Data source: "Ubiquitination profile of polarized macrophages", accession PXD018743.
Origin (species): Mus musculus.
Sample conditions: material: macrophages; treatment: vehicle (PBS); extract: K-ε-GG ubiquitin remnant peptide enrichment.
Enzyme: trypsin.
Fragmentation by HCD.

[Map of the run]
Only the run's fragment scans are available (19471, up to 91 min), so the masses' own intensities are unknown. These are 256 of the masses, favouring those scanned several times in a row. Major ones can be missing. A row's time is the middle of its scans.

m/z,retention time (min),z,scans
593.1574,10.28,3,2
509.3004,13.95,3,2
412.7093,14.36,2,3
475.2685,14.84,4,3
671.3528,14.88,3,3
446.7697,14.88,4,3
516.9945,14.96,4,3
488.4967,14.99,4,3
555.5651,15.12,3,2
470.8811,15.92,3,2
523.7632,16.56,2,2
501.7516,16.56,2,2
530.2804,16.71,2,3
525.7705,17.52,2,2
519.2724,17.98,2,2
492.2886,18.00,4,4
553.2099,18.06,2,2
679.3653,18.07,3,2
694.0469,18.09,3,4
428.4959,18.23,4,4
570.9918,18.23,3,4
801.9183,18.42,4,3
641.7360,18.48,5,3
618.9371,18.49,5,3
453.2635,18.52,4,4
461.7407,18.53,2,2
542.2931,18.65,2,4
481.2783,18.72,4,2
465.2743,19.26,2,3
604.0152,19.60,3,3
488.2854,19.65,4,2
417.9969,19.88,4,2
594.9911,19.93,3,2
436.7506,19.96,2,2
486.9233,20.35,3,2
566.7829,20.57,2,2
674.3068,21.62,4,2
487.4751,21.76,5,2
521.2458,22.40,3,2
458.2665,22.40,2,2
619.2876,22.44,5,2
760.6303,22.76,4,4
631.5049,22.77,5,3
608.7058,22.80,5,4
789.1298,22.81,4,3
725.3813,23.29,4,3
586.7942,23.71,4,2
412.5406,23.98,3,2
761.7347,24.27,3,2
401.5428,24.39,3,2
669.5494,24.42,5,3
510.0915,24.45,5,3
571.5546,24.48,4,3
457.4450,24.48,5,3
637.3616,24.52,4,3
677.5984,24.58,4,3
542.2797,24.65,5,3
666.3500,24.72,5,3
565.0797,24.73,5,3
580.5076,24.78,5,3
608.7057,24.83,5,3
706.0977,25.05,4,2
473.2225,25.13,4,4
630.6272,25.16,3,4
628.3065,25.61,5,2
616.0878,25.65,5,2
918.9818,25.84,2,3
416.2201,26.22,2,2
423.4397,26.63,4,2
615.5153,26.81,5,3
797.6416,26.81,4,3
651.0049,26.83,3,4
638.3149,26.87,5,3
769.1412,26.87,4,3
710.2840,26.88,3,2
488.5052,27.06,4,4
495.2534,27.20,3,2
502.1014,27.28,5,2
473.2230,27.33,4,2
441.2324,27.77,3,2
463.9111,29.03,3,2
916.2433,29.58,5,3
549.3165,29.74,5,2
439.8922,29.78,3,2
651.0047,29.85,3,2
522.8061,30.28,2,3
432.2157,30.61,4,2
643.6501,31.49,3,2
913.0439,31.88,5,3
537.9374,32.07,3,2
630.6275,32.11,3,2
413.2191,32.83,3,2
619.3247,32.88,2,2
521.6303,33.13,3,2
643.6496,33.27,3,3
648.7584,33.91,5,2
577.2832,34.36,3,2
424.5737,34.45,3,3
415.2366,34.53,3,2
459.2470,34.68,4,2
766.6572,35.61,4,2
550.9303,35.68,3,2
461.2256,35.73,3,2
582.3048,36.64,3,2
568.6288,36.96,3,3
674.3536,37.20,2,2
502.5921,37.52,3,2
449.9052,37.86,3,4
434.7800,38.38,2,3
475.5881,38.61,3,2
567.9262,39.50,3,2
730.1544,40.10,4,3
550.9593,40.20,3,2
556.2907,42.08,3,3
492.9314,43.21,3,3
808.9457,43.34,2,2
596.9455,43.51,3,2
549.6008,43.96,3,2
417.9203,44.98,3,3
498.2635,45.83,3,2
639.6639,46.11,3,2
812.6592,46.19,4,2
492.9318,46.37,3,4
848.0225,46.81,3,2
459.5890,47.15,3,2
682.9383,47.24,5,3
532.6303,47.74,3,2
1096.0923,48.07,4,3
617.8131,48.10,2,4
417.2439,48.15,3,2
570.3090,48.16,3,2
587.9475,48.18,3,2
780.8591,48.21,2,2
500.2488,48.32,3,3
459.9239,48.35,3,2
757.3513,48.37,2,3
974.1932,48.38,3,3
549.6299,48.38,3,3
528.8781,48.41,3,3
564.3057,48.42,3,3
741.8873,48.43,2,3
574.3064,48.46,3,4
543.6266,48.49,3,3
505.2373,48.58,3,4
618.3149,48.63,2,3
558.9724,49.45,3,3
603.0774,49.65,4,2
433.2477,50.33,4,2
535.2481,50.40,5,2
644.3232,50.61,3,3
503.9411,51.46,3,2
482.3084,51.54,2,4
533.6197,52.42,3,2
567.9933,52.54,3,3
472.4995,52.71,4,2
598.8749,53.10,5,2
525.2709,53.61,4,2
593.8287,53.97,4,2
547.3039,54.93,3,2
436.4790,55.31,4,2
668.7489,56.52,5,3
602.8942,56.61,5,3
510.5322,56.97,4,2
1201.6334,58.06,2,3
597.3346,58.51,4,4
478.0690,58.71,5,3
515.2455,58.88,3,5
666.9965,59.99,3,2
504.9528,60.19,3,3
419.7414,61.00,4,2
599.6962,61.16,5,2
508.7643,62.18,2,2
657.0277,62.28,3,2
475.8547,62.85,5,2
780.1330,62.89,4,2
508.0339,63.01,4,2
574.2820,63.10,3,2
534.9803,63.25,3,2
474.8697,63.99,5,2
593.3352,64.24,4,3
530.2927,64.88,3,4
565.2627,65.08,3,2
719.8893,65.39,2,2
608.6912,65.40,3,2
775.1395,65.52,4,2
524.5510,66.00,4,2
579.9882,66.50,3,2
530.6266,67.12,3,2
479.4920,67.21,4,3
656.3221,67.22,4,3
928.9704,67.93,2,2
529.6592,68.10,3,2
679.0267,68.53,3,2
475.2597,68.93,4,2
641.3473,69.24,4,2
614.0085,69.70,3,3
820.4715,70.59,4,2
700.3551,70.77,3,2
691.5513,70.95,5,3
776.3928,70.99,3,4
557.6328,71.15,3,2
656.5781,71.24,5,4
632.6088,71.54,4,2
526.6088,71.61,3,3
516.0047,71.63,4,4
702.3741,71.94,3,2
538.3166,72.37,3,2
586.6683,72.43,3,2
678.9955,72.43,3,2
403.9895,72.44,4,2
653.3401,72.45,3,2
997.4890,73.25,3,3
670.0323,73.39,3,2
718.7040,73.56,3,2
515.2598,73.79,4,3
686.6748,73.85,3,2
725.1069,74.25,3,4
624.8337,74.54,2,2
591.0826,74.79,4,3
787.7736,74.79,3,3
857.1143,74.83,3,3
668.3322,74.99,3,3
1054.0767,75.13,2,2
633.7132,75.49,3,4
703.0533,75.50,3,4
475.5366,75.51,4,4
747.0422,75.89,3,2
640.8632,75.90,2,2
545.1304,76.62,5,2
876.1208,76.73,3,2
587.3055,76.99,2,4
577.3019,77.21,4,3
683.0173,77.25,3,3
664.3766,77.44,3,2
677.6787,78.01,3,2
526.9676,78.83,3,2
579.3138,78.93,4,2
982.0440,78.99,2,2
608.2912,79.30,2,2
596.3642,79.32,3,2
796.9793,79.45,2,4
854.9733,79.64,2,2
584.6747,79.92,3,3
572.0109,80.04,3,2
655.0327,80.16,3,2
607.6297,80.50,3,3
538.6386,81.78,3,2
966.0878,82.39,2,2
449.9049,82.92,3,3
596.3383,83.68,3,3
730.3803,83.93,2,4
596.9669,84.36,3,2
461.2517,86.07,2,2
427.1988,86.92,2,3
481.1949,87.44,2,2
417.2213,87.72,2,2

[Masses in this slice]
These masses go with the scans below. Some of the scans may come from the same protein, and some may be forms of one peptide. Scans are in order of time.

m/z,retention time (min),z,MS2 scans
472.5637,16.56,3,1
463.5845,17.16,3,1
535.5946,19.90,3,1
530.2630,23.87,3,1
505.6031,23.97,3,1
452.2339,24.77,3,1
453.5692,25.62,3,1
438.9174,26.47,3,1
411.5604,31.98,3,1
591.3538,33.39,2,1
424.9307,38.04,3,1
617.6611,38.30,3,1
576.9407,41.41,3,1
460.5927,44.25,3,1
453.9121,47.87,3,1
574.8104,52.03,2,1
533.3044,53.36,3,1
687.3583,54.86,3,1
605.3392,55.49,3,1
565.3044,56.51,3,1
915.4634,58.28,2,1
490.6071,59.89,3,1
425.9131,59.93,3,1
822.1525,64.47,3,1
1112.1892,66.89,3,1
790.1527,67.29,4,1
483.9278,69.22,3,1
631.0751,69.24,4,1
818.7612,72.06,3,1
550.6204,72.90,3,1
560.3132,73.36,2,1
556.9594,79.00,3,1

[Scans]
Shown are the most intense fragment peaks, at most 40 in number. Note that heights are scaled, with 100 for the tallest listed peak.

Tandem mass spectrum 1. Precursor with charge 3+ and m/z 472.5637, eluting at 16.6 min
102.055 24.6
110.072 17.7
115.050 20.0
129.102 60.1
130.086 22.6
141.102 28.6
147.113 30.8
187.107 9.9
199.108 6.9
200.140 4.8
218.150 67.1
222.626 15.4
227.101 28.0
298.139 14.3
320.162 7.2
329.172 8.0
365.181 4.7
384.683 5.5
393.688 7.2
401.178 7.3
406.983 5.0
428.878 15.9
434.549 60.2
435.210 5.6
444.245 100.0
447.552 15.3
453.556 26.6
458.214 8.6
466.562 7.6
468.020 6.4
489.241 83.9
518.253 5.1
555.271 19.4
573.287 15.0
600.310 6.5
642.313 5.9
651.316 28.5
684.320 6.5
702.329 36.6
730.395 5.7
ID: DREAK(gg)EEPEAK
Posterior probability: 0.98
Could also be: none close
Peak identities: 102.055 (imm(E)); 129.102 (y1-H2O+); 130.086 (y1-NH3+); 147.113 (y1+); 200.140 (y2-H2O+); 218.150 (y2+); 222.626 (y4++); 298.139 (internal-PEA); 401.178 (b3+); 444.245 (y4+); 466.562 (p-H2O+++); 555.271 (y5-H2O+); 573.287 (y5+); 642.313 (y10-NH3++); 684.320 (y6-H2O+); 702.329 (y6+)

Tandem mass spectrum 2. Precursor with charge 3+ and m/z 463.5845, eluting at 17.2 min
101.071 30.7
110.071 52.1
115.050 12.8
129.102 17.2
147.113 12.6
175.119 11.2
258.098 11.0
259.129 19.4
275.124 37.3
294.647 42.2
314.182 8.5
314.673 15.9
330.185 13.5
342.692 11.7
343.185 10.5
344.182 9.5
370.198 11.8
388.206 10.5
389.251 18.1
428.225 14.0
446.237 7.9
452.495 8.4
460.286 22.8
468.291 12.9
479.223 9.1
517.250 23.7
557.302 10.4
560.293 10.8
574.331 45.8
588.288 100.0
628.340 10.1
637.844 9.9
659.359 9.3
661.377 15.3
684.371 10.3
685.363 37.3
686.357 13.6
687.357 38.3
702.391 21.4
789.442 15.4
ID: HHLEAVQNAK(gg)K
Posterior probability: 0.99
Could also be: none close
Peak identities: 101.071 (imm(Q)); 110.071 (imm(H)); 129.102 (y1-H2O+); 147.113 (y1+); 259.129 (b4++); 275.124 (b2+); 294.647 (b5++); 314.182 (internal-AK(gg)); 343.185 (y5-NH3++); 344.182 (b6++); 370.198 (b3-H2O+); 388.206 (b3+); 389.251 (y2+); 428.225 (internal-NAK(gg)); 460.286 (y3+); 517.250 (b4+); 557.302 (y4-NH3+); 560.293 (a5+); 574.331 (y4+); 588.288 (b5+); 659.359 (a6+); 685.363 (y5-NH3+); 687.357 (b6+); 702.391 (y5+)

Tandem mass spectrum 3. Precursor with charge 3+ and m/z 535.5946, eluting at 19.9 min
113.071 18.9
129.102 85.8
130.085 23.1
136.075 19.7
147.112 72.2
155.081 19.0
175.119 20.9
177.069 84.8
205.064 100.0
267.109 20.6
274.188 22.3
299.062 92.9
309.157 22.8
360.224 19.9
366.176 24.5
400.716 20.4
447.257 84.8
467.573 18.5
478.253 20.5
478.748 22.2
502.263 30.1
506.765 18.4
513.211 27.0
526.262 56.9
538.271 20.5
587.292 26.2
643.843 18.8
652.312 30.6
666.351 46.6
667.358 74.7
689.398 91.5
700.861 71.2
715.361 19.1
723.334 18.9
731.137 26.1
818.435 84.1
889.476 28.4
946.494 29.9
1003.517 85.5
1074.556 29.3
ID: M(ox)GPGATAGGAEK(gg)SNVK
Posterior probability: 0.99
Could also be: none close
Peak identities: 129.102 (y1-H2O+); 130.085 (y1-NH3+); 147.112 (y1+); 155.081 (internal-GP); 177.069 (a2+); 205.064 (b2+); 360.224 (y3+); 366.176 (b5-CH4SO+); 400.716 (y6-H2O++); 447.257 (y4+); 467.573 (y14+++); 502.263 (y9++); 513.211 (b6-H2O+); 689.398 (y5+); 700.861 (y14++); 818.435 (y6+); 889.476 (y7+); 946.494 (y8+); 1003.517 (y9+); 1074.556 (y10+)

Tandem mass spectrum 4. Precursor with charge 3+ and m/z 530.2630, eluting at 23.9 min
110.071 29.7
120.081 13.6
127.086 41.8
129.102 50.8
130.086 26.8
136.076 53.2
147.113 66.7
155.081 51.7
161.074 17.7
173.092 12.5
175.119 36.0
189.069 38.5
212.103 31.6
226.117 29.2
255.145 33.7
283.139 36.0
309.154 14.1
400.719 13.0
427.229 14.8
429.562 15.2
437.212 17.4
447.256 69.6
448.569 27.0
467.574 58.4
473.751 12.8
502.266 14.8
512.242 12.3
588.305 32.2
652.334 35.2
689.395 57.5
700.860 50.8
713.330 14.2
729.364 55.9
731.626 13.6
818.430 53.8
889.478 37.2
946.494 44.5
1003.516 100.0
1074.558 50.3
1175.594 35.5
Against scan 3, this peptide measures about 15.99 Da lighter. Recurring here: that scan's y6+, y7+, y8+, y9+, y9++, y10+, y14++ and y14+++. Moved by the same mass: that scan's b2+ to 189.069.
ID: MGPGATAGGAEK(gg)SNVK
Posterior probability: 0.99
Could also be: none close
Peak identities: 127.086 (internal-GP-CO); 129.102 (y1-H2O+); 130.086 (y1-NH3+); 147.113 (y1+); 155.081 (internal-GP); 161.074 (a2+); 173.092 (internal-AT); 189.069 (b2+); 212.103 (internal-GPG); 226.117 (internal-PGA); 283.139 (internal-GPGA); 400.719 (y6-H2O++); 447.256 (y4+); 467.574 (y14+++); 473.751 (y8++); 502.266 (y9++); 588.305 (y11++); 652.334 (y13++); 689.395 (y5+); 700.860 (y14++); 713.330 (b15-NH3++); 729.364 (y15++); 818.430 (y6+); 889.478 (y7+); 946.494 (y8+); 1003.516 (y9+); 1074.558 (y10+); 1175.594 (y11+)

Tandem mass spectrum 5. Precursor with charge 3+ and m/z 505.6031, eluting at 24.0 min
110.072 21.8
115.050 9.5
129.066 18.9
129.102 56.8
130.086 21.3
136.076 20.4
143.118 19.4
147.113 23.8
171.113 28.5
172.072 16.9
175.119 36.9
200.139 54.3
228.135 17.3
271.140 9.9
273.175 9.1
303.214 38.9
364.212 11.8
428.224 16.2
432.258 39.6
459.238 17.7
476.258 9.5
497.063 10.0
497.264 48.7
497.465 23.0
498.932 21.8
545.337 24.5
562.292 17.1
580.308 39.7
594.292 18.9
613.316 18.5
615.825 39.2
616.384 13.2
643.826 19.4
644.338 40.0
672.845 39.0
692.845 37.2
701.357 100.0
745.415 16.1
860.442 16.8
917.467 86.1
ID: IGNAK(gg)GDEALEKR
Posterior probability: 0.99
Could also be: none close
Peak identities: 143.118 (a2+); 171.113 (b2+); 172.072 (internal-GN); 175.119 (y1+); 273.175 (y4++); 303.214 (y2+); 364.212 (y6-H2O++); 428.224 (internal-NAK(gg)); 432.258 (y3+); 459.238 (y8++); 545.337 (y4+); 580.308 (y9++); 615.825 (y10++); 616.384 (y5+); 672.845 (y11++); 692.845 (y12-NH3++); 701.357 (y12++); 745.415 (y6+); 860.442 (y7+); 917.467 (y8+)

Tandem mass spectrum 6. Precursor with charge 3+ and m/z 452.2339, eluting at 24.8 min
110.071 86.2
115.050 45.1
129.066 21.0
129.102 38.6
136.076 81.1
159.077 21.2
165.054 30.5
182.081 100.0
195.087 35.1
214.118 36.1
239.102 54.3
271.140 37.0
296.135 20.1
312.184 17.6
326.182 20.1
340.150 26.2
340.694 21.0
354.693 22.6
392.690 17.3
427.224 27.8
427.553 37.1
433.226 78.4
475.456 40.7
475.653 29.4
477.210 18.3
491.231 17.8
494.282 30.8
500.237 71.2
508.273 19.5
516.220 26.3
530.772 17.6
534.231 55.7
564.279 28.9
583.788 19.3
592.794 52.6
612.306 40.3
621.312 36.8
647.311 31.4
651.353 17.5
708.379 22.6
ID: LK(gg)TNHIGHTGY
Posterior probability: 0.99
Could also be: none close
Peak identities: 110.071 (imm(H)); 136.076 (imm(Y)); 159.077 (internal-TG); 182.081 (y1+); 195.087 (internal-GH); 239.102 (y2+); 296.135 (internal-GHT); 340.150 (y3+); 354.693 (b5++); 392.690 (y7++); 477.210 (y4+); 491.231 (y9-H2O++); 500.237 (y9++); 508.273 (b8++); 516.220 (y5-H2O+); 534.231 (y5+); 612.306 (y10-H2O++); 621.312 (y10++); 647.311 (y6+); 708.379 (b5+)

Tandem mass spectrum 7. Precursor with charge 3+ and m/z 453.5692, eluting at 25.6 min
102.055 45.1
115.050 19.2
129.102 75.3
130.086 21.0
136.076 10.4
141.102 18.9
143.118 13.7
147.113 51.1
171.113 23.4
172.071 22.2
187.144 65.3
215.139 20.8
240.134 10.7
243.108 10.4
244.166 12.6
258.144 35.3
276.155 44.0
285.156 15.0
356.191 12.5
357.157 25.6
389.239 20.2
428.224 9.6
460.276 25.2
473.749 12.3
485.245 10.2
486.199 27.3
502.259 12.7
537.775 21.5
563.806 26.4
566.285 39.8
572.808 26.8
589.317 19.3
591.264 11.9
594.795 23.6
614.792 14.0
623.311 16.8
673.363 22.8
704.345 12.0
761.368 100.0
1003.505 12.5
Against scan 5, this peptide measures about 156.10 Da lighter. Shared peaks include scan 5's b2+. Shifted by that mass: that scan's y2+ to 147.113 (y1+ here), y3+ to 276.155 (y2+ here), y4+ to 389.239 (y3+ here), y5+ to 460.276 (y4+ here), y6+ to 589.317 (y5+ here).
ID: IGNAK(gg)GDEALEK
Posterior probability: 0.99
Could also be: none close
Peak identities: 102.055 (imm(E)); 129.102 (y1-H2O+); 130.086 (y1-NH3+); 143.118 (a2+); 147.113 (y1+); 171.113 (b2+); 172.071 (internal-GN); 243.108 (internal-GNA); 258.144 (y2-H2O+); 276.155 (y2+); 285.156 (b3+); 356.191 (b4+); 389.239 (y3+); 428.224 (internal-NAK(gg)); 460.276 (y4+); 485.245 (internal-GNAK(gg)); 502.259 (y8++); 537.775 (y9++); 589.317 (y5+); 594.795 (y10++); 614.792 (y11-NH3++); 623.311 (y11++); 704.345 (y6+); 761.368 (y7+); 1003.505 (y8+)

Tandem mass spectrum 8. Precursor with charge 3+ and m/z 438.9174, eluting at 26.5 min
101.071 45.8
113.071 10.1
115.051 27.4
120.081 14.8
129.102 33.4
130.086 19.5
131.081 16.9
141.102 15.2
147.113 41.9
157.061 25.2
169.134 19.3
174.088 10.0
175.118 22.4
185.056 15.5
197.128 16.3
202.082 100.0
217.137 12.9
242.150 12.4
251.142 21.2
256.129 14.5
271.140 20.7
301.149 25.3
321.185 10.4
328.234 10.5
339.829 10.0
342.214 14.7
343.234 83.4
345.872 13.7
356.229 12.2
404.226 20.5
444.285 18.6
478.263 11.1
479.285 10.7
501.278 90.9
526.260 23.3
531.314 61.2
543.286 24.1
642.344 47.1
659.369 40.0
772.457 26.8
ID: SNVK(gg)IQSTPVK
Posterior probability: 0.99
Could also be: none close
Peak identities: 101.071 (imm(Q)); 129.102 (y1-H2O+); 130.086 (y1-NH3+); 147.113 (y1+); 169.134 (internal-PV-CO); 174.088 (a2+); 185.056 (b2-NH3+); 197.128 (internal-PV); 202.082 (b2+); 242.150 (internal-IQ); 301.149 (b3+); 321.185 (y6-H2O++); 328.234 (internal-K(gg)I-CO); 342.214 (internal-VK(gg)); 343.234 (y3+); 356.229 (internal-K(gg)I); 444.285 (y4+); 526.260 (b4-NH3+); 531.314 (y5+); 543.286 (b4+); 642.344 (y6-NH3+); 659.369 (y6+); 772.457 (y7+)

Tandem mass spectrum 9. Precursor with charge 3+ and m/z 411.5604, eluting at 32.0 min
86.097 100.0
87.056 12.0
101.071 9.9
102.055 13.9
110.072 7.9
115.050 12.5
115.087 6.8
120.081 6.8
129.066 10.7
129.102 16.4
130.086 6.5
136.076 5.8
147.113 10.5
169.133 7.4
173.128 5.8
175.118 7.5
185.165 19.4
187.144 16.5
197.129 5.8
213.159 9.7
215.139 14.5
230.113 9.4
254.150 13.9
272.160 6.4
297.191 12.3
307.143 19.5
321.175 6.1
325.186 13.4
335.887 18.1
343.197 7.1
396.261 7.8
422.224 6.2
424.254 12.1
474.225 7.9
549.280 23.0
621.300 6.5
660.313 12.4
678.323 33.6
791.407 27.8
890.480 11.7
ID: AGTLVIEK(gg)C(cam)K
Posterior probability: 0.99
Could also be: none close
Peak identities: 86.097 (imm(L/I)); 101.071 (a2+); 102.055 (imm(E)); 129.066 (b2+); 129.102 (y1-H2O+); 130.086 (y1-NH3+); 147.113 (y1+); 185.165 (internal-LV-CO); 187.144 (internal-TL-CO); 197.129 (internal-TL-H2O); 213.159 (internal-LV); 215.139 (internal-TL); 230.113 (b3+); 254.150 (internal-GTL-H2O); 272.160 (internal-GTL); 307.143 (y2+); 325.186 (b4-H2O+); 343.197 (b4+); 424.254 (b5-H2O+); 549.280 (y3+); 660.313 (y4-H2O+); 678.323 (y4+); 791.407 (y5+); 890.480 (y6+)

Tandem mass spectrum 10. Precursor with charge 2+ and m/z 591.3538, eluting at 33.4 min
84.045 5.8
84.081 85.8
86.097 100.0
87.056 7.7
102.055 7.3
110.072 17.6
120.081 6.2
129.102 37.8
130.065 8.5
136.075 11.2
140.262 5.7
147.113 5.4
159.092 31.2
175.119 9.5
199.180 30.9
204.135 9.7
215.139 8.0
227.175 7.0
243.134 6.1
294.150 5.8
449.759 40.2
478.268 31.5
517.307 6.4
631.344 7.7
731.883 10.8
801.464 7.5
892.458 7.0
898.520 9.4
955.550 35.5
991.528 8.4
ID: ILGPGLNK(gg)AGK
Posterior probability: 0.99
Could also be: none close
Peak identities: 84.081 (imm(K-NH3)); 86.097 (imm(L/I)); 87.056 (imm(N)); 129.102 (y1-H2O+); 147.113 (y1+); 199.180 (a2+); 204.135 (y2+); 227.175 (b2+); 449.759 (y8++); 478.268 (y9++); 517.307 (y4+); 631.344 (y5+); 801.464 (y7+); 898.520 (y8+); 955.550 (y9+)

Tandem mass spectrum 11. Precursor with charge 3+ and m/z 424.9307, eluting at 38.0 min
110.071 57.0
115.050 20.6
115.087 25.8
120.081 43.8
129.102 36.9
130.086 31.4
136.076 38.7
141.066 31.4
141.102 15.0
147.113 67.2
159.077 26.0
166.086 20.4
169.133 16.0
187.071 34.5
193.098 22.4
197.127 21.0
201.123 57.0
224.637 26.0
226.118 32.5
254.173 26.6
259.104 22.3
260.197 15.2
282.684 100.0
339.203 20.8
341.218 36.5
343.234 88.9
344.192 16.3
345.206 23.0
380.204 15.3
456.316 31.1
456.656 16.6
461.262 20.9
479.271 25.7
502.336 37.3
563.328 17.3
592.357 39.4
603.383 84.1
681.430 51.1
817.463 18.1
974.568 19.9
ID: HK(gg)VLPQIPVK
Posterior probability: 0.99
Could also be: none close
Peak identities: 110.071 (imm(H)); 129.102 (y1-H2O+); 130.086 (y1-NH3+); 147.113 (y1+); 339.203 (internal-LPQ); 341.218 (y6++); 343.234 (y3+); 345.206 (b5++); 380.204 (b2+); 456.316 (y4+); 461.262 (b3-H2O+); 479.271 (b3+); 592.357 (b4+); 681.430 (y6+); 817.463 (b6+)

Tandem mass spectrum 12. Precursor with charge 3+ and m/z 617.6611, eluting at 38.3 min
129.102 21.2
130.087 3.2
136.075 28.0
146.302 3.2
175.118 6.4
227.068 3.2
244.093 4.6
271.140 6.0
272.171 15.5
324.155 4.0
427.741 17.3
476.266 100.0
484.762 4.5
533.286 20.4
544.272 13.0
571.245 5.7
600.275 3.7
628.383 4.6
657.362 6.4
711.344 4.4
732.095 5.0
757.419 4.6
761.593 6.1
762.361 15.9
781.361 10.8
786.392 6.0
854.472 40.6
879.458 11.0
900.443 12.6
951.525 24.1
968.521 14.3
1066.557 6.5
ID: SK(gg)DVIQDPPEDLKPR
Posterior probability: 0.99
Could also be: none close
Peak identities: 175.118 (y1+); 244.093 (internal-QD); 272.171 (y2+); 324.155 (internal-PPE); 427.741 (y7++); 476.266 (y8++); 544.272 (b4+); 628.383 (y5+); 657.362 (b5+); 757.419 (y6+); 854.472 (y7+); 900.443 (b7+); 951.525 (y8+); 1066.557 (y9+)

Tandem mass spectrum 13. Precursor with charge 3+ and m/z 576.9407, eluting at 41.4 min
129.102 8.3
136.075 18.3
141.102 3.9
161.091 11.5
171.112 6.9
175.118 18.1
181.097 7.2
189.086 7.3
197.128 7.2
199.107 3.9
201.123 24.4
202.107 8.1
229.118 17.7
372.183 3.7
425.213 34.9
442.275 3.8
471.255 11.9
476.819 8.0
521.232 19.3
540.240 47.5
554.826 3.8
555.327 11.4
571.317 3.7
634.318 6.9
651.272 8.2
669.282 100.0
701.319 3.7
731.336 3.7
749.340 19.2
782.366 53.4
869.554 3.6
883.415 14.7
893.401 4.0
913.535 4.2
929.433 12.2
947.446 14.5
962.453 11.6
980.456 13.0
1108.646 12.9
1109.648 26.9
ID: VEK(gg)YDPTIEDSYR
Posterior probability: 0.99
Could also be: none close
Peak identities: 136.075 (imm(Y)); 171.112 (internal-PT-CO); 175.118 (y1+); 181.097 (internal-PT-H2O); 199.107 (internal-PT); 201.123 (a2+); 229.118 (b2+); 425.213 (y3+); 471.255 (b3+); 521.232 (internal-K(gg)YD); 540.240 (y4+); 634.318 (b4+); 651.272 (y5-H2O+); 669.282 (y5+); 731.336 (b5-H2O+); 749.340 (b5+); 782.366 (y6+); 883.415 (y7+); 929.433 (b7-H2O+); 947.446 (b7+); 962.453 (y8-H2O+)

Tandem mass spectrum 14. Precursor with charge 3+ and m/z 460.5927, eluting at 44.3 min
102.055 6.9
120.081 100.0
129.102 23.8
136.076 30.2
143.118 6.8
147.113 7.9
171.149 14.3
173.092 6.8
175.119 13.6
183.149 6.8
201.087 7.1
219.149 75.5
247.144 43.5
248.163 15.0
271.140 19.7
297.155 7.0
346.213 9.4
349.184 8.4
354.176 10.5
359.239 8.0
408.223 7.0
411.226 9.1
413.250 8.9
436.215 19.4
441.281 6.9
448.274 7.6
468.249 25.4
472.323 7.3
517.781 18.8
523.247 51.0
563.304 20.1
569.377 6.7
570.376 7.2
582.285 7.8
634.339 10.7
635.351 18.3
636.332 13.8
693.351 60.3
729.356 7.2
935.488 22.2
ID: VFVVK(gg)GLSSSSR
Posterior probability: 0.99
Could also be: none close
Peak identities: 120.081 (imm(F)); 175.119 (y1+); 219.149 (a2+); 247.144 (b2+); 346.213 (b3+); 349.184 (y3+); 413.250 (internal-K(gg)GL); 436.215 (y4+); 441.281 (internal-VVK(gg)); 468.249 (y8++); 517.781 (y9++); 523.247 (y5+); 636.332 (y6+); 693.351 (y7+); 935.488 (y8+)

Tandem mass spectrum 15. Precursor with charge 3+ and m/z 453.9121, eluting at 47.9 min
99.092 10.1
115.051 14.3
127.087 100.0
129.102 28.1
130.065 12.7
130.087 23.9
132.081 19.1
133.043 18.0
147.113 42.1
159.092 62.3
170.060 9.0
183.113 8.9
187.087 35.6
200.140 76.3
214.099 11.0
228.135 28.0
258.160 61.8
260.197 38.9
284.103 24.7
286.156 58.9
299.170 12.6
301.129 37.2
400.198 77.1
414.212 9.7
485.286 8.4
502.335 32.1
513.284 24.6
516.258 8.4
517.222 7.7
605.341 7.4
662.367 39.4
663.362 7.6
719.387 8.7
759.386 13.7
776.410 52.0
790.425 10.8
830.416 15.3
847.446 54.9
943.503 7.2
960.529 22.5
ID: VWNLANC(cam)K(gg)LK
Posterior probability: 0.99
Could also be: none close
Peak identities: 129.102 (y1-H2O+); 130.087 (y1-NH3+); 133.043 (imm(C(cam))); 147.113 (y1+); 159.092 (imm(W)); 200.140 (internal-NL-CO); 228.135 (internal-NL); 258.160 (a2+); 260.197 (y2+); 286.156 (b2+); 299.170 (internal-NLA); 301.129 (internal-WN); 400.198 (b3+); 414.212 (internal-WNL); 485.286 (a4+); 502.335 (y3+); 513.284 (b4+); 516.258 (internal-C(cam)K(gg)L); 517.222 (internal-NC(cam)K(gg)); 662.367 (y4+); 759.386 (y5-NH3+); 776.410 (y5+); 830.416 (y6-NH3+); 847.446 (y6+); 943.503 (y7-NH3+); 960.529 (y7+)

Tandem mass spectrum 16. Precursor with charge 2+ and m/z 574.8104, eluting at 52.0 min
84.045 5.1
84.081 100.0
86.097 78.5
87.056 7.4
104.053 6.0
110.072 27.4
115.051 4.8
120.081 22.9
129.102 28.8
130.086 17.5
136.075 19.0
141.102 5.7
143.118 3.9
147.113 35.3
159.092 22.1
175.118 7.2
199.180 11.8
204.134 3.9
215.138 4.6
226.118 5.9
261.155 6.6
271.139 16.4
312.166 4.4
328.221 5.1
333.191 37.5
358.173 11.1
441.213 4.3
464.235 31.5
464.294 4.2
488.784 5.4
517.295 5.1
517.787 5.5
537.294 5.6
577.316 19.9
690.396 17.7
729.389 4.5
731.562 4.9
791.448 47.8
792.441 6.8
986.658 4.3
ID: DK(gg)TIIMWK
Posterior probability: 0.99
Could also be: none close
Peak identities: 84.081 (imm(K-NH3)); 86.097 (imm(L/I)); 104.053 (imm(M)); 129.102 (y1-H2O+); 130.086 (y1-NH3+); 147.113 (y1+); 159.092 (imm(W)); 215.138 (internal-TI); 328.221 (internal-TII); 333.191 (y2+); 358.173 (b2+); 441.213 (b3-H2O+); 464.235 (y3+); 517.295 (y7++); 577.316 (y4+); 690.396 (y5+); 791.448 (y6+)

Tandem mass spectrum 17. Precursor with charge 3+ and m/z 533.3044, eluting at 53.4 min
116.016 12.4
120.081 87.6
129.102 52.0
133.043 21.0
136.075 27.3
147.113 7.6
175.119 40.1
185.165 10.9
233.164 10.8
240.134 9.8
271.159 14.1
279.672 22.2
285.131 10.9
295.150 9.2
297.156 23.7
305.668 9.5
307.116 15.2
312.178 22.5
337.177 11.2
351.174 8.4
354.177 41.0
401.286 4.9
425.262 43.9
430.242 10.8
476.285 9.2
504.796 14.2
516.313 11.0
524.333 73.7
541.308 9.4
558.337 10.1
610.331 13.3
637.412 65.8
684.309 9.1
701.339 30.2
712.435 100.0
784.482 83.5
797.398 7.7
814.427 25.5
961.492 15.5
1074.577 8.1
ID: KIANNC(cam)IFIVIHR
Posterior probability: 0.99
Could also be: none close
Peak identities: 120.081 (imm(F)); 133.043 (imm(C(cam))); 175.119 (y1+); 271.159 (b5++); 295.150 (y2-NH3+); 312.178 (y2+); 351.174 (b6++); 425.262 (y3+); 524.333 (y4+); 541.308 (b5+); 637.412 (y5+); 684.309 (b6-NH3+); 701.339 (b6+); 784.482 (y6+); 797.398 (b7-NH3+); 814.427 (b7+); 961.492 (b8+); 1074.577 (b9+)

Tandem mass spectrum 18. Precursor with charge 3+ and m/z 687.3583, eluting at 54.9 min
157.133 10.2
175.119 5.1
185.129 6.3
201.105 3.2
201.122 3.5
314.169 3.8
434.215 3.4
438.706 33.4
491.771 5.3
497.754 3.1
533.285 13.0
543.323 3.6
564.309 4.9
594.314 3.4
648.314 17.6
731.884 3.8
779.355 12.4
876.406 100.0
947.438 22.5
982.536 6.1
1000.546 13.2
ID: IAGTK(gg)TLGGSIAPMDVC(cam)VR
Posterior probability: 0.99
Could also be: none close
Peak identities: 157.133 (a2+); 175.119 (y1+); 185.129 (b2+); 201.122 (internal-SI); 434.215 (y3+); 438.706 (y7++); 491.771 (b10-H2O++); 533.285 (y4+); 648.314 (y5+); 779.355 (y6+); 876.406 (y7+); 947.438 (y8+); 982.536 (b10-H2O+); 1000.546 (b10+)

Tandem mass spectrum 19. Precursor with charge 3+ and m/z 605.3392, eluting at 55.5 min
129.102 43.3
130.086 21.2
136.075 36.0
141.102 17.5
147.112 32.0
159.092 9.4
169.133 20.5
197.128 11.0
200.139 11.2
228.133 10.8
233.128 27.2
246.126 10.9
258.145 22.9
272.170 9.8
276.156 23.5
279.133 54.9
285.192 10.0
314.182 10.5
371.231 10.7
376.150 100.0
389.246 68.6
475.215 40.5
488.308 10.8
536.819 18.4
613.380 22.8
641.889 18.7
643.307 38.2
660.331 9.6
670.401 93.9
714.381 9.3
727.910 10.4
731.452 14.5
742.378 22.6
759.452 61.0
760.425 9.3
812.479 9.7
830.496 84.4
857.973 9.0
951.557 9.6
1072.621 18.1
ID: VPYDPGLK(gg)AGTLVIEK
Posterior probability: 0.99
Could also be: none close
Peak identities: 129.102 (y1-H2O+); 130.086 (y1-NH3+); 136.075 (imm(Y)); 147.112 (y1+); 169.133 (a2+); 197.128 (b2+); 258.145 (y2-H2O+); 276.156 (y2+); 314.182 (internal-K(gg)A); 371.231 (y3-H2O+); 376.150 (internal-PYD); 389.246 (y3+); 475.215 (b4+); 488.308 (y4+); 536.819 (y9++); 643.307 (internal-PYDPGL); 670.401 (y12++); 714.381 (a7+); 727.910 (y13++); 742.378 (b7+); 759.452 (y7+); 812.479 (y8-H2O+); 830.496 (y8+); 857.973 (y15++); 1072.621 (y9+)

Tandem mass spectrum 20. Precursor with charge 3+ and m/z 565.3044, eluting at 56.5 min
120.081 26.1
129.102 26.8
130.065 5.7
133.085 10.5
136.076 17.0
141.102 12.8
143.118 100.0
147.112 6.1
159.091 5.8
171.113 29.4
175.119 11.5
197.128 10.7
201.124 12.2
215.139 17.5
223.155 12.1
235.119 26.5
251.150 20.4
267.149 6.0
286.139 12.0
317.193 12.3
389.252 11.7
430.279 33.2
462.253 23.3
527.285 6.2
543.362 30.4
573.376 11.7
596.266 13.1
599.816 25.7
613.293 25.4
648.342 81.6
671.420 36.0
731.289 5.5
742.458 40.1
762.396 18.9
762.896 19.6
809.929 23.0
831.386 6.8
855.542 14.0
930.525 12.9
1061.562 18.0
ID: AVDIPHMDIEALK(gg)K
Posterior probability: 0.99
Could also be: none close
Peak identities: 129.102 (y1-H2O+); 143.118 (a2+); 147.112 (y1+); 171.113 (b2+); 286.139 (b3+); 389.252 (y2+); 573.376 (y4+); 599.816 (y9++); 648.342 (y10++); 762.396 (y12++); 762.896 (y12++ isotope); 930.525 (y7+); 1061.562 (y8+)

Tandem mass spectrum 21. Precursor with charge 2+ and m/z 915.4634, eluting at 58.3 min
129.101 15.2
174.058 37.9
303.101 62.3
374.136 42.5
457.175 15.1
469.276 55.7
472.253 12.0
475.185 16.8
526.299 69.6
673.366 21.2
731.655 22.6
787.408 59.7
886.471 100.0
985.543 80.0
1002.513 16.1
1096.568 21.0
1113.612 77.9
ID: (ac)-MEATK(gg)QVVNFGPGPAK
Posterior probability: 0.99
Could also be: none close
Peak identities: 129.101 (y1-H2O+); 174.058 (b1+); 303.101 (b2+); 374.136 (b3+); 457.175 (b4-H2O+); 469.276 (y5+); 472.253 (internal-TK(gg)Q); 475.185 (b4+); 526.299 (y6+); 673.366 (y7+); 787.408 (y8+); 886.471 (y9+); 985.543 (y10+); 1096.568 (y11-NH3+); 1113.612 (y11+)

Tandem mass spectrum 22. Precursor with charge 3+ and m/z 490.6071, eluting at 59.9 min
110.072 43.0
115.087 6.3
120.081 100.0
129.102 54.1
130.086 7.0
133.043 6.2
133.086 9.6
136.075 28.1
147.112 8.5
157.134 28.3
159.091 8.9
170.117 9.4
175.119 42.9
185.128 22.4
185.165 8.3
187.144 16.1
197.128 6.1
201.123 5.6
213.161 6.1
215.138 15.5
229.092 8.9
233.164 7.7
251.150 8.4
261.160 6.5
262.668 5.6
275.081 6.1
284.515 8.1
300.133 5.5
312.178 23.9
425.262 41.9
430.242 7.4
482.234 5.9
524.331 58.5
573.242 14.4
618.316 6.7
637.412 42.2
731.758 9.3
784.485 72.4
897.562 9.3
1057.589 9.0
Compared with scan 17, the neutral mass is about 128.09 Da lighter. Recurring here: scan 17's y1+, y2+, y3+, y4+, y5+ and y6+. Shifted by that mass: scan 17's b6+ to 573.242 (b5+ here).
ID: IANNC(cam)IFIVIHR
Posterior probability: 0.99
Could also be: none close
Peak identities: 110.072 (imm(H)); 120.081 (imm(F)); 133.043 (imm(C(cam))); 157.134 (a2+); 175.119 (y1+); 185.128 (b2+); 185.165 (internal-IV-CO); 213.161 (internal-IV); 229.092 (internal-NN); 233.164 (internal-IF-CO); 251.150 (internal-IH); 261.160 (internal-IF); 262.668 (y4++); 275.081 (internal-NC(cam)); 312.178 (y2+); 425.262 (y3+); 524.331 (y4+); 573.242 (b5+); 637.412 (y5+); 784.485 (y6+); 897.562 (y7+); 1057.589 (y8+)

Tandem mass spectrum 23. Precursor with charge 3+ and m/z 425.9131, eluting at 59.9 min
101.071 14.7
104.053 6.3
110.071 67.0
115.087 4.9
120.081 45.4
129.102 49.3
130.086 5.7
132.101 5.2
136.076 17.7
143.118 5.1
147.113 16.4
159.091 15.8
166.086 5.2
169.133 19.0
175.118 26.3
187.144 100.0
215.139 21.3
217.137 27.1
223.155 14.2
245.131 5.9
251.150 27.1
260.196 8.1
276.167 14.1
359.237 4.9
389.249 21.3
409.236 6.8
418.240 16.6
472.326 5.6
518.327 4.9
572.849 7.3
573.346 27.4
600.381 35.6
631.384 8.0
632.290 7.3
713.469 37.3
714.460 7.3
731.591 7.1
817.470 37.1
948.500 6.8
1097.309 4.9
ID: TIIMWK(gg)LTR
Posterior probability: 0.99
Could also be: none close
Peak identities: 104.053 (imm(M)); 159.091 (imm(W)); 175.118 (y1+); 187.144 (a2+); 215.139 (b2+); 276.167 (y2+); 389.249 (y3+); 409.236 (y5++); 631.384 (y4+); 817.470 (y5+); 948.500 (y6+)

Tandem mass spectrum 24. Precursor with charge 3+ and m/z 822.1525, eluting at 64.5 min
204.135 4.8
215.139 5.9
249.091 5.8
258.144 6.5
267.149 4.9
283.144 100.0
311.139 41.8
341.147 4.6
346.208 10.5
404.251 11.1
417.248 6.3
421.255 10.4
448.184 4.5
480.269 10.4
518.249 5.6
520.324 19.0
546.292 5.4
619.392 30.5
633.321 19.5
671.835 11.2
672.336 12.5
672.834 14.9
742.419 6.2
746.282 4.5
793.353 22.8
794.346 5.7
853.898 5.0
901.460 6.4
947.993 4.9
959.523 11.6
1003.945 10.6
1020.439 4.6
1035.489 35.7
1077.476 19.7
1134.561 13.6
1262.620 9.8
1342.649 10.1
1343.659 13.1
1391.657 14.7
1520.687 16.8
ID: no peptide assigned

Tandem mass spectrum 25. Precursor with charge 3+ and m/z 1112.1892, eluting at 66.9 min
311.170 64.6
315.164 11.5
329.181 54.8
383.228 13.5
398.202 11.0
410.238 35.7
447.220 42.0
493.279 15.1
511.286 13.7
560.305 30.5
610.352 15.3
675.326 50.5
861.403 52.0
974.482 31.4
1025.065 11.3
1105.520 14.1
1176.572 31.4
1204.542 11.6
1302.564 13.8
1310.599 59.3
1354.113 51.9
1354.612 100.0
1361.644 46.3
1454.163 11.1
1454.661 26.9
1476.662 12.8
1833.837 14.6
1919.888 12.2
ID: LNTVTVSPDGSLC(cam)ASGGK(gg)DGQAMLWDLNEGK
Posterior probability: 0.99
Could also be: none close
Peak identities: 311.170 (b3-H2O+); 315.164 (y3-H2O+); 329.181 (b3+); 410.238 (b4-H2O+); 447.220 (y4+); 511.286 (b5-H2O+); 560.305 (y5+); 610.352 (b6-H2O+); 675.326 (y6+); 861.403 (y7+); 974.482 (y8+); 1105.520 (y9+); 1176.572 (y10+); 1204.542 (y22++); 1310.599 (y24++); 1354.113 (y25++); 1354.612 (y25++ isotope); 1361.644 (y12+); 1454.163 (y27++); 1454.661 (y27++ isotope); 1476.662 (y13+); 1919.888 (y17+)

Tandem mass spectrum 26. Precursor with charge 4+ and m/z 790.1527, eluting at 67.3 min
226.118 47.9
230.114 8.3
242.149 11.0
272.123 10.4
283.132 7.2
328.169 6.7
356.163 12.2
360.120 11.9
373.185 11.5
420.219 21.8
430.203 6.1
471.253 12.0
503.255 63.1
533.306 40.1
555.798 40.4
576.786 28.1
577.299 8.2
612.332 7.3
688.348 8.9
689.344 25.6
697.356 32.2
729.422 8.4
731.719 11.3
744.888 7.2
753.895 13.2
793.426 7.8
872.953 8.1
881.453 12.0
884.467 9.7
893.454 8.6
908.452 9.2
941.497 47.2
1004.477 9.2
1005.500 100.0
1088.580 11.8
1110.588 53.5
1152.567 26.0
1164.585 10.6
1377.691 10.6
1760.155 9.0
ID: GTLK(gg)GHNGWVTQIATTPQFPDM(ox)ILSASR via the M+1 peak
Posterior probability: 0.90
Could also be: none close
Peak identities: 226.118 (internal-PQ); 230.114 (internal-TQ); 242.149 (internal-QI); 360.120 (internal-PDM(ox)); 373.185 (internal-PQF); 420.219 (y4+); 471.253 (y9-CH4SO++); 503.255 (y9++); 533.306 (y5+); 576.786 (y10++); 688.348 (b12-H2O++); 689.344 (y12++); 697.356 (b12++); 729.422 (y7-CH4SO+); 744.888 (b13-H2O++); 753.895 (b13++); 793.426 (y7+); 881.453 (b16-H2O++); 908.452 (y8+); 1005.500 (y9+); 1088.580 (y10-CH4SO+); 1152.567 (y10+); 1164.585 (b10+); 1377.691 (y12+)

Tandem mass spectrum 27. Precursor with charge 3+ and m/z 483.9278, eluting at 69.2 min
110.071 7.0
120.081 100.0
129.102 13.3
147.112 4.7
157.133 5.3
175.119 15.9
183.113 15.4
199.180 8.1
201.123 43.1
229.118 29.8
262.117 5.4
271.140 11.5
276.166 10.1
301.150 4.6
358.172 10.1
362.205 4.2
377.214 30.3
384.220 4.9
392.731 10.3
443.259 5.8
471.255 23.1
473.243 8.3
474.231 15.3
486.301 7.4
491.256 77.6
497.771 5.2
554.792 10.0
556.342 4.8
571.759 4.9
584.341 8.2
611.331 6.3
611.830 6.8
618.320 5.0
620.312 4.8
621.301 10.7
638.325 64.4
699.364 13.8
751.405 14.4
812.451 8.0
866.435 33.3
ID: LDLK(gg)DIFNTTR
Posterior probability: 0.99
Could also be: none close
Peak identities: 120.081 (imm(F)); 175.119 (y1+); 201.123 (a2+); 229.118 (b2+); 262.117 (internal-FN); 276.166 (y2+); 358.172 (internal-K(gg)D); 377.214 (y3+); 471.255 (b7-H2O++); 473.243 (y4-H2O+); 474.231 (y4-NH3+); 491.256 (y4+); 554.792 (y8++); 556.342 (a4+); 584.341 (b4+); 611.331 (y9++); 611.830 (y9++ isotope); 618.320 (internal-K(gg)DIF); 620.312 (y5-H2O+); 621.301 (y5-NH3+); 638.325 (y5+); 699.364 (b5+); 751.405 (y6+); 812.451 (b6+); 866.435 (y7+)

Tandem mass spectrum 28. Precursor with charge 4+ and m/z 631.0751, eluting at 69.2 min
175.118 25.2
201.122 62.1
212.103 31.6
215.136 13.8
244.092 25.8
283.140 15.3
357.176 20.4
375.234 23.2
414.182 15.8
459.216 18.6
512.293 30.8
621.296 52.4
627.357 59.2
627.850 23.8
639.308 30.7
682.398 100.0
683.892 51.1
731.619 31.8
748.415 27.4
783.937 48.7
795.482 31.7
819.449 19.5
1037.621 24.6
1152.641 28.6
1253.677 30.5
ID: QDLPNAMNAAEITDK(gg)LGLHSLR
Posterior probability: 0.99
Could also be: none close
Peak identities: 175.118 (y1+); 201.122 (internal-SL); 212.103 (internal-PN); 215.136 (internal-IT); 244.092 (b2+); 283.140 (internal-PNA); 357.176 (b3+); 375.234 (y3+); 414.182 (internal-PNAM); 459.216 (internal-TDK(gg)); 512.293 (y4+); 621.296 (b6-H2O+); 627.357 (y10++); 639.308 (b6+); 682.398 (y6+); 683.892 (y11++); 748.415 (y12++); 783.937 (y13++); 795.482 (y7+); 819.449 (y14++); 1037.621 (y8+); 1152.641 (y9+)

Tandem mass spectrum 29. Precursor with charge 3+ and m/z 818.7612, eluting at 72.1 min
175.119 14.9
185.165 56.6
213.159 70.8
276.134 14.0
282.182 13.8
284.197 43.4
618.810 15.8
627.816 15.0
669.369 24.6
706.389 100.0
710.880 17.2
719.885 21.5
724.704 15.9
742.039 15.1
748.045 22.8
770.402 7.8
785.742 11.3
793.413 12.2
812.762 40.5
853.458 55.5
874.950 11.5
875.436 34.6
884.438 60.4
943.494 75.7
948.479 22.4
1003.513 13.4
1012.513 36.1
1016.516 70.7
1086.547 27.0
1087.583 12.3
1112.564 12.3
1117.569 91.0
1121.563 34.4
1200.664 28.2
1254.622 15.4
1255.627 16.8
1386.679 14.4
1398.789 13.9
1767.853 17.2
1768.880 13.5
ID: VLAFGAKPESSLHTYFPSFLSR
Posterior probability: 0.99
Could also be: none close
Peak identities: 175.119 (y1+); 185.165 (a2+); 213.159 (b2+); 276.134 (internal-AFG); 284.197 (b3+); 618.810 (y10-H2O++); 627.816 (y10++); 669.369 (b13++); 706.389 (y6+); 710.880 (b14-H2O++); 719.885 (b14++); 748.045 (y20+++); 785.742 (y21+++); 812.762 (p-H2O+++); 853.458 (y7+); 874.950 (b16++); 875.436 (y15-H2O++); 884.438 (y15++); 948.479 (y16++); 1003.513 (y18-H2O++); 1012.513 (y18++); 1016.516 (y8+); 1087.583 (b11+); 1112.564 (y20-H2O++); 1117.569 (y9+); 1121.563 (y20++); 1200.664 (b12+); 1254.622 (y10+); 1255.627 (y10+ isotope); 1767.853 (y15+)

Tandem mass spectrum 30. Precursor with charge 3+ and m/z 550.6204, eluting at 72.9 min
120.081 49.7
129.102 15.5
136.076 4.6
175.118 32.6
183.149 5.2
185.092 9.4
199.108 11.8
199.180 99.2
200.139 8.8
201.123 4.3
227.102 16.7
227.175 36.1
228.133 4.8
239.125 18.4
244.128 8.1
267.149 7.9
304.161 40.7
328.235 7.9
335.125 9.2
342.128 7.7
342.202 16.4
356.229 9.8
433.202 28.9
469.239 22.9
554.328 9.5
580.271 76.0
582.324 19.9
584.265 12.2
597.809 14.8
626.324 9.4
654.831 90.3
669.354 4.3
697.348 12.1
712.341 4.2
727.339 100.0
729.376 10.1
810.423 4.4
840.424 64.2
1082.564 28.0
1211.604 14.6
ID: ILDPEK(gg)LFFEER
Posterior probability: 0.99
Could also be: none close
Peak identities: 120.081 (imm(F)); 175.118 (y1+); 199.108 (internal-PE-CO); 199.180 (a2+); 227.102 (internal-PE); 227.175 (b2+); 304.161 (y2+); 328.235 (internal-K(gg)L-CO); 342.128 (internal-DPE); 342.202 (b3+); 356.229 (internal-K(gg)L); 433.202 (y3+); 469.239 (internal-PEK(gg)); 580.271 (y4+); 582.324 (internal-PEK(gg)L); 584.265 (internal-DPEK(gg)); 654.831 (y9++); 712.341 (y10++); 727.339 (y5+); 840.424 (y6+); 1082.564 (y7+); 1211.604 (y8+)

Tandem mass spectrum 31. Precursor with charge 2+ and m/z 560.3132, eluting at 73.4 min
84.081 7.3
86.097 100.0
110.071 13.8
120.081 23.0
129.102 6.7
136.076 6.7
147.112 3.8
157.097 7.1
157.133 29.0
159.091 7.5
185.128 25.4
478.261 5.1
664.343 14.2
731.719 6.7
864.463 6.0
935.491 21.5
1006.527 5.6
ID: LAASLWLW(diox)K
Posterior probability: 0.85
Could also be: LAASLW(diox)LWK (0.05)
Peak identities for the first candidate: 84.081 (imm(K-NH3)); 86.097 (imm(L/I)); 129.102 (y1-H2O+); 147.112 (y1+); 157.133 (a2+); 159.091 (imm(W)); 185.128 (b2+); 478.261 (y3+); 664.343 (y4+); 864.463 (y6+); 935.491 (y7+); 1006.527 (y8+)

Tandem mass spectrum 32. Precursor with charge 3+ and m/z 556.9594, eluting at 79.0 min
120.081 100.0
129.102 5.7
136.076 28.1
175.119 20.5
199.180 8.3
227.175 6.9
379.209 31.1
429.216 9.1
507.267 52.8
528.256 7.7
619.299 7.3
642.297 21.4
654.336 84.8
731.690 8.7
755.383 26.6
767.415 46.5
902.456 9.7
ID: YNHLNLFLFQGFR
Posterior probability: 0.99
Could also be: none close
Peak identities: 120.081 (imm(F)); 136.076 (imm(Y)); 175.119 (y1+); 379.209 (y3+); 507.267 (y4+); 528.256 (b4+); 642.297 (b5+); 654.336 (y5+); 755.383 (b6+); 767.415 (y6+); 902.456 (b7+)

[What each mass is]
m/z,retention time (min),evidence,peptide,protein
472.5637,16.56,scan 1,DREAK(gg)EEPEAK,Piezo1
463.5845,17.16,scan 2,HHLEAVQNAK(gg)K,Bin2
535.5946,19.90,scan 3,M(ox)GPGATAGGAEK(gg)SNVK,Rab1a
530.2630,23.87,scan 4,MGPGATAGGAEK(gg)SNVK,Rab1a
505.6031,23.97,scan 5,IGNAK(gg)GDEALEKR,Psat1
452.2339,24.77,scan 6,LK(gg)TNHIGHTGY,Rack1
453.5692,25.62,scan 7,IGNAK(gg)GDEALEK,Psat1
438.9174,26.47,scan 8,SNVK(gg)IQSTPVK,Rab1a
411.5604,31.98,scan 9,AGTLVIEK(gg)C(cam)K,Pik3cg
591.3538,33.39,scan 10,ILGPGLNK(gg)AGK,Rpl10a
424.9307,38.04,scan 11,HK(gg)VLPQIPVK,Amdhd2
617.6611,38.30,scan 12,SK(gg)DVIQDPPEDLKPR,Piezo1
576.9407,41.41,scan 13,VEK(gg)YDPTIEDSYR,Rap1b (or a close relative)
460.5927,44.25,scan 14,VFVVK(gg)GLSSSSR,Bin2
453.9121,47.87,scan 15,VWNLANC(cam)K(gg)LK,Rack1
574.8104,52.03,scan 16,DK(gg)TIIMWK,Rack1
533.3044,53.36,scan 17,KIANNC(cam)IFIVIHR,Pik3cg
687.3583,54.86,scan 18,IAGTK(gg)TLGGSIAPMDVC(cam)VR,Amdhd2
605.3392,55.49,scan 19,VPYDPGLK(gg)AGTLVIEK,Pik3cg
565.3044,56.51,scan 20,AVDIPHMDIEALK(gg)K,Rpl10a
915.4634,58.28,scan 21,(ac)-MEATK(gg)QVVNFGPGPAK,Psat1
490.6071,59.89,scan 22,IANNC(cam)IFIVIHR,Pik3cg
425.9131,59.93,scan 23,TIIMWK(gg)LTR,Rack1
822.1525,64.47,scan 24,not assigned,-
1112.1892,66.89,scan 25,LNTVTVSPDGSLC(cam)ASGGK(gg)DGQAMLWDLNEGK,Rack1
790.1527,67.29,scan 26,GTLK(gg)GHNGWVTQIATTPQFPDM(ox)ILSASR via the M+1 peak,Rack1
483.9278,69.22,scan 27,LDLK(gg)DIFNTTR,Piezo1
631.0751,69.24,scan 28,QDLPNAMNAAEITDK(gg)LGLHSLR,Arf1 (or a close relative)
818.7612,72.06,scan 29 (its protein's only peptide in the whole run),VLAFGAKPESSLHTYFPSFLSR,Tmem214 (rests on one peptide)
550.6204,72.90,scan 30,ILDPEK(gg)LFFEER,Amdhd2
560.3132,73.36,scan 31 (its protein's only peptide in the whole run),LAASLWLW(diox)K (site uncertain),Adnp (rests on one peptide)
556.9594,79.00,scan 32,YNHLNLFLFQGFR,Piezo1

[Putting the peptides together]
- Scans 1, 12, 27 and 32: 4 peptides of Piezo-type mechanosensitive ion channel component 1 (Piezo1, E2JF22). These scans cover residues 110-120, 1824-1834, 1867-1881 and 2114-2126 of its 2547 residues.
- Scans 2 and 14: 2 peptides of Bridging integrator 2 (Bin2, D3Z6Q9). These scans cover residues 154-164 and 246-257 of its 489 residues.
- Scans 3, 4 and 8: 2 peptides of Ras-related protein Rab-1A (Rab1a, P62821). These scans cover residues 176-198 of its 205 residues.
- Scans 5, 7 and 21: 3 peptides of Phosphoserine aminotransferase (Psat1, Q99K85). These scans cover residues 1-16 and 307-319 of its 370 residues.
- Scans 6, 15, 16, 23, 25 and 26: 6 peptides of Small ribosomal subunit protein RACK1 (Rack1, P68040). These scans cover residues 9-47 and 176-225 of its 317 residues.
- Scans 9, 17, 19 and 22: 4 peptides of Phosphatidylinositol 4,5-bisphosphate 3-kinase catalytic subunit gamma isoform (Pik3cg, Q9JHG7). These scans cover residues 214-226 and 785-802 of its 1102 residues.
- Scans 10 and 20: 2 peptides of Large ribosomal subunit protein uL1 (Rpl10a, P53026). These scans cover residues 79-92 and 123-133 of its 217 residues.
- Scans 11, 18 and 30: 3 peptides of N-acetylglucosamine-6-phosphate deacetylase (Amdhd2, Q8JZV7). These scans cover residues 38-49, 119-128 and 322-340 of its 409 residues.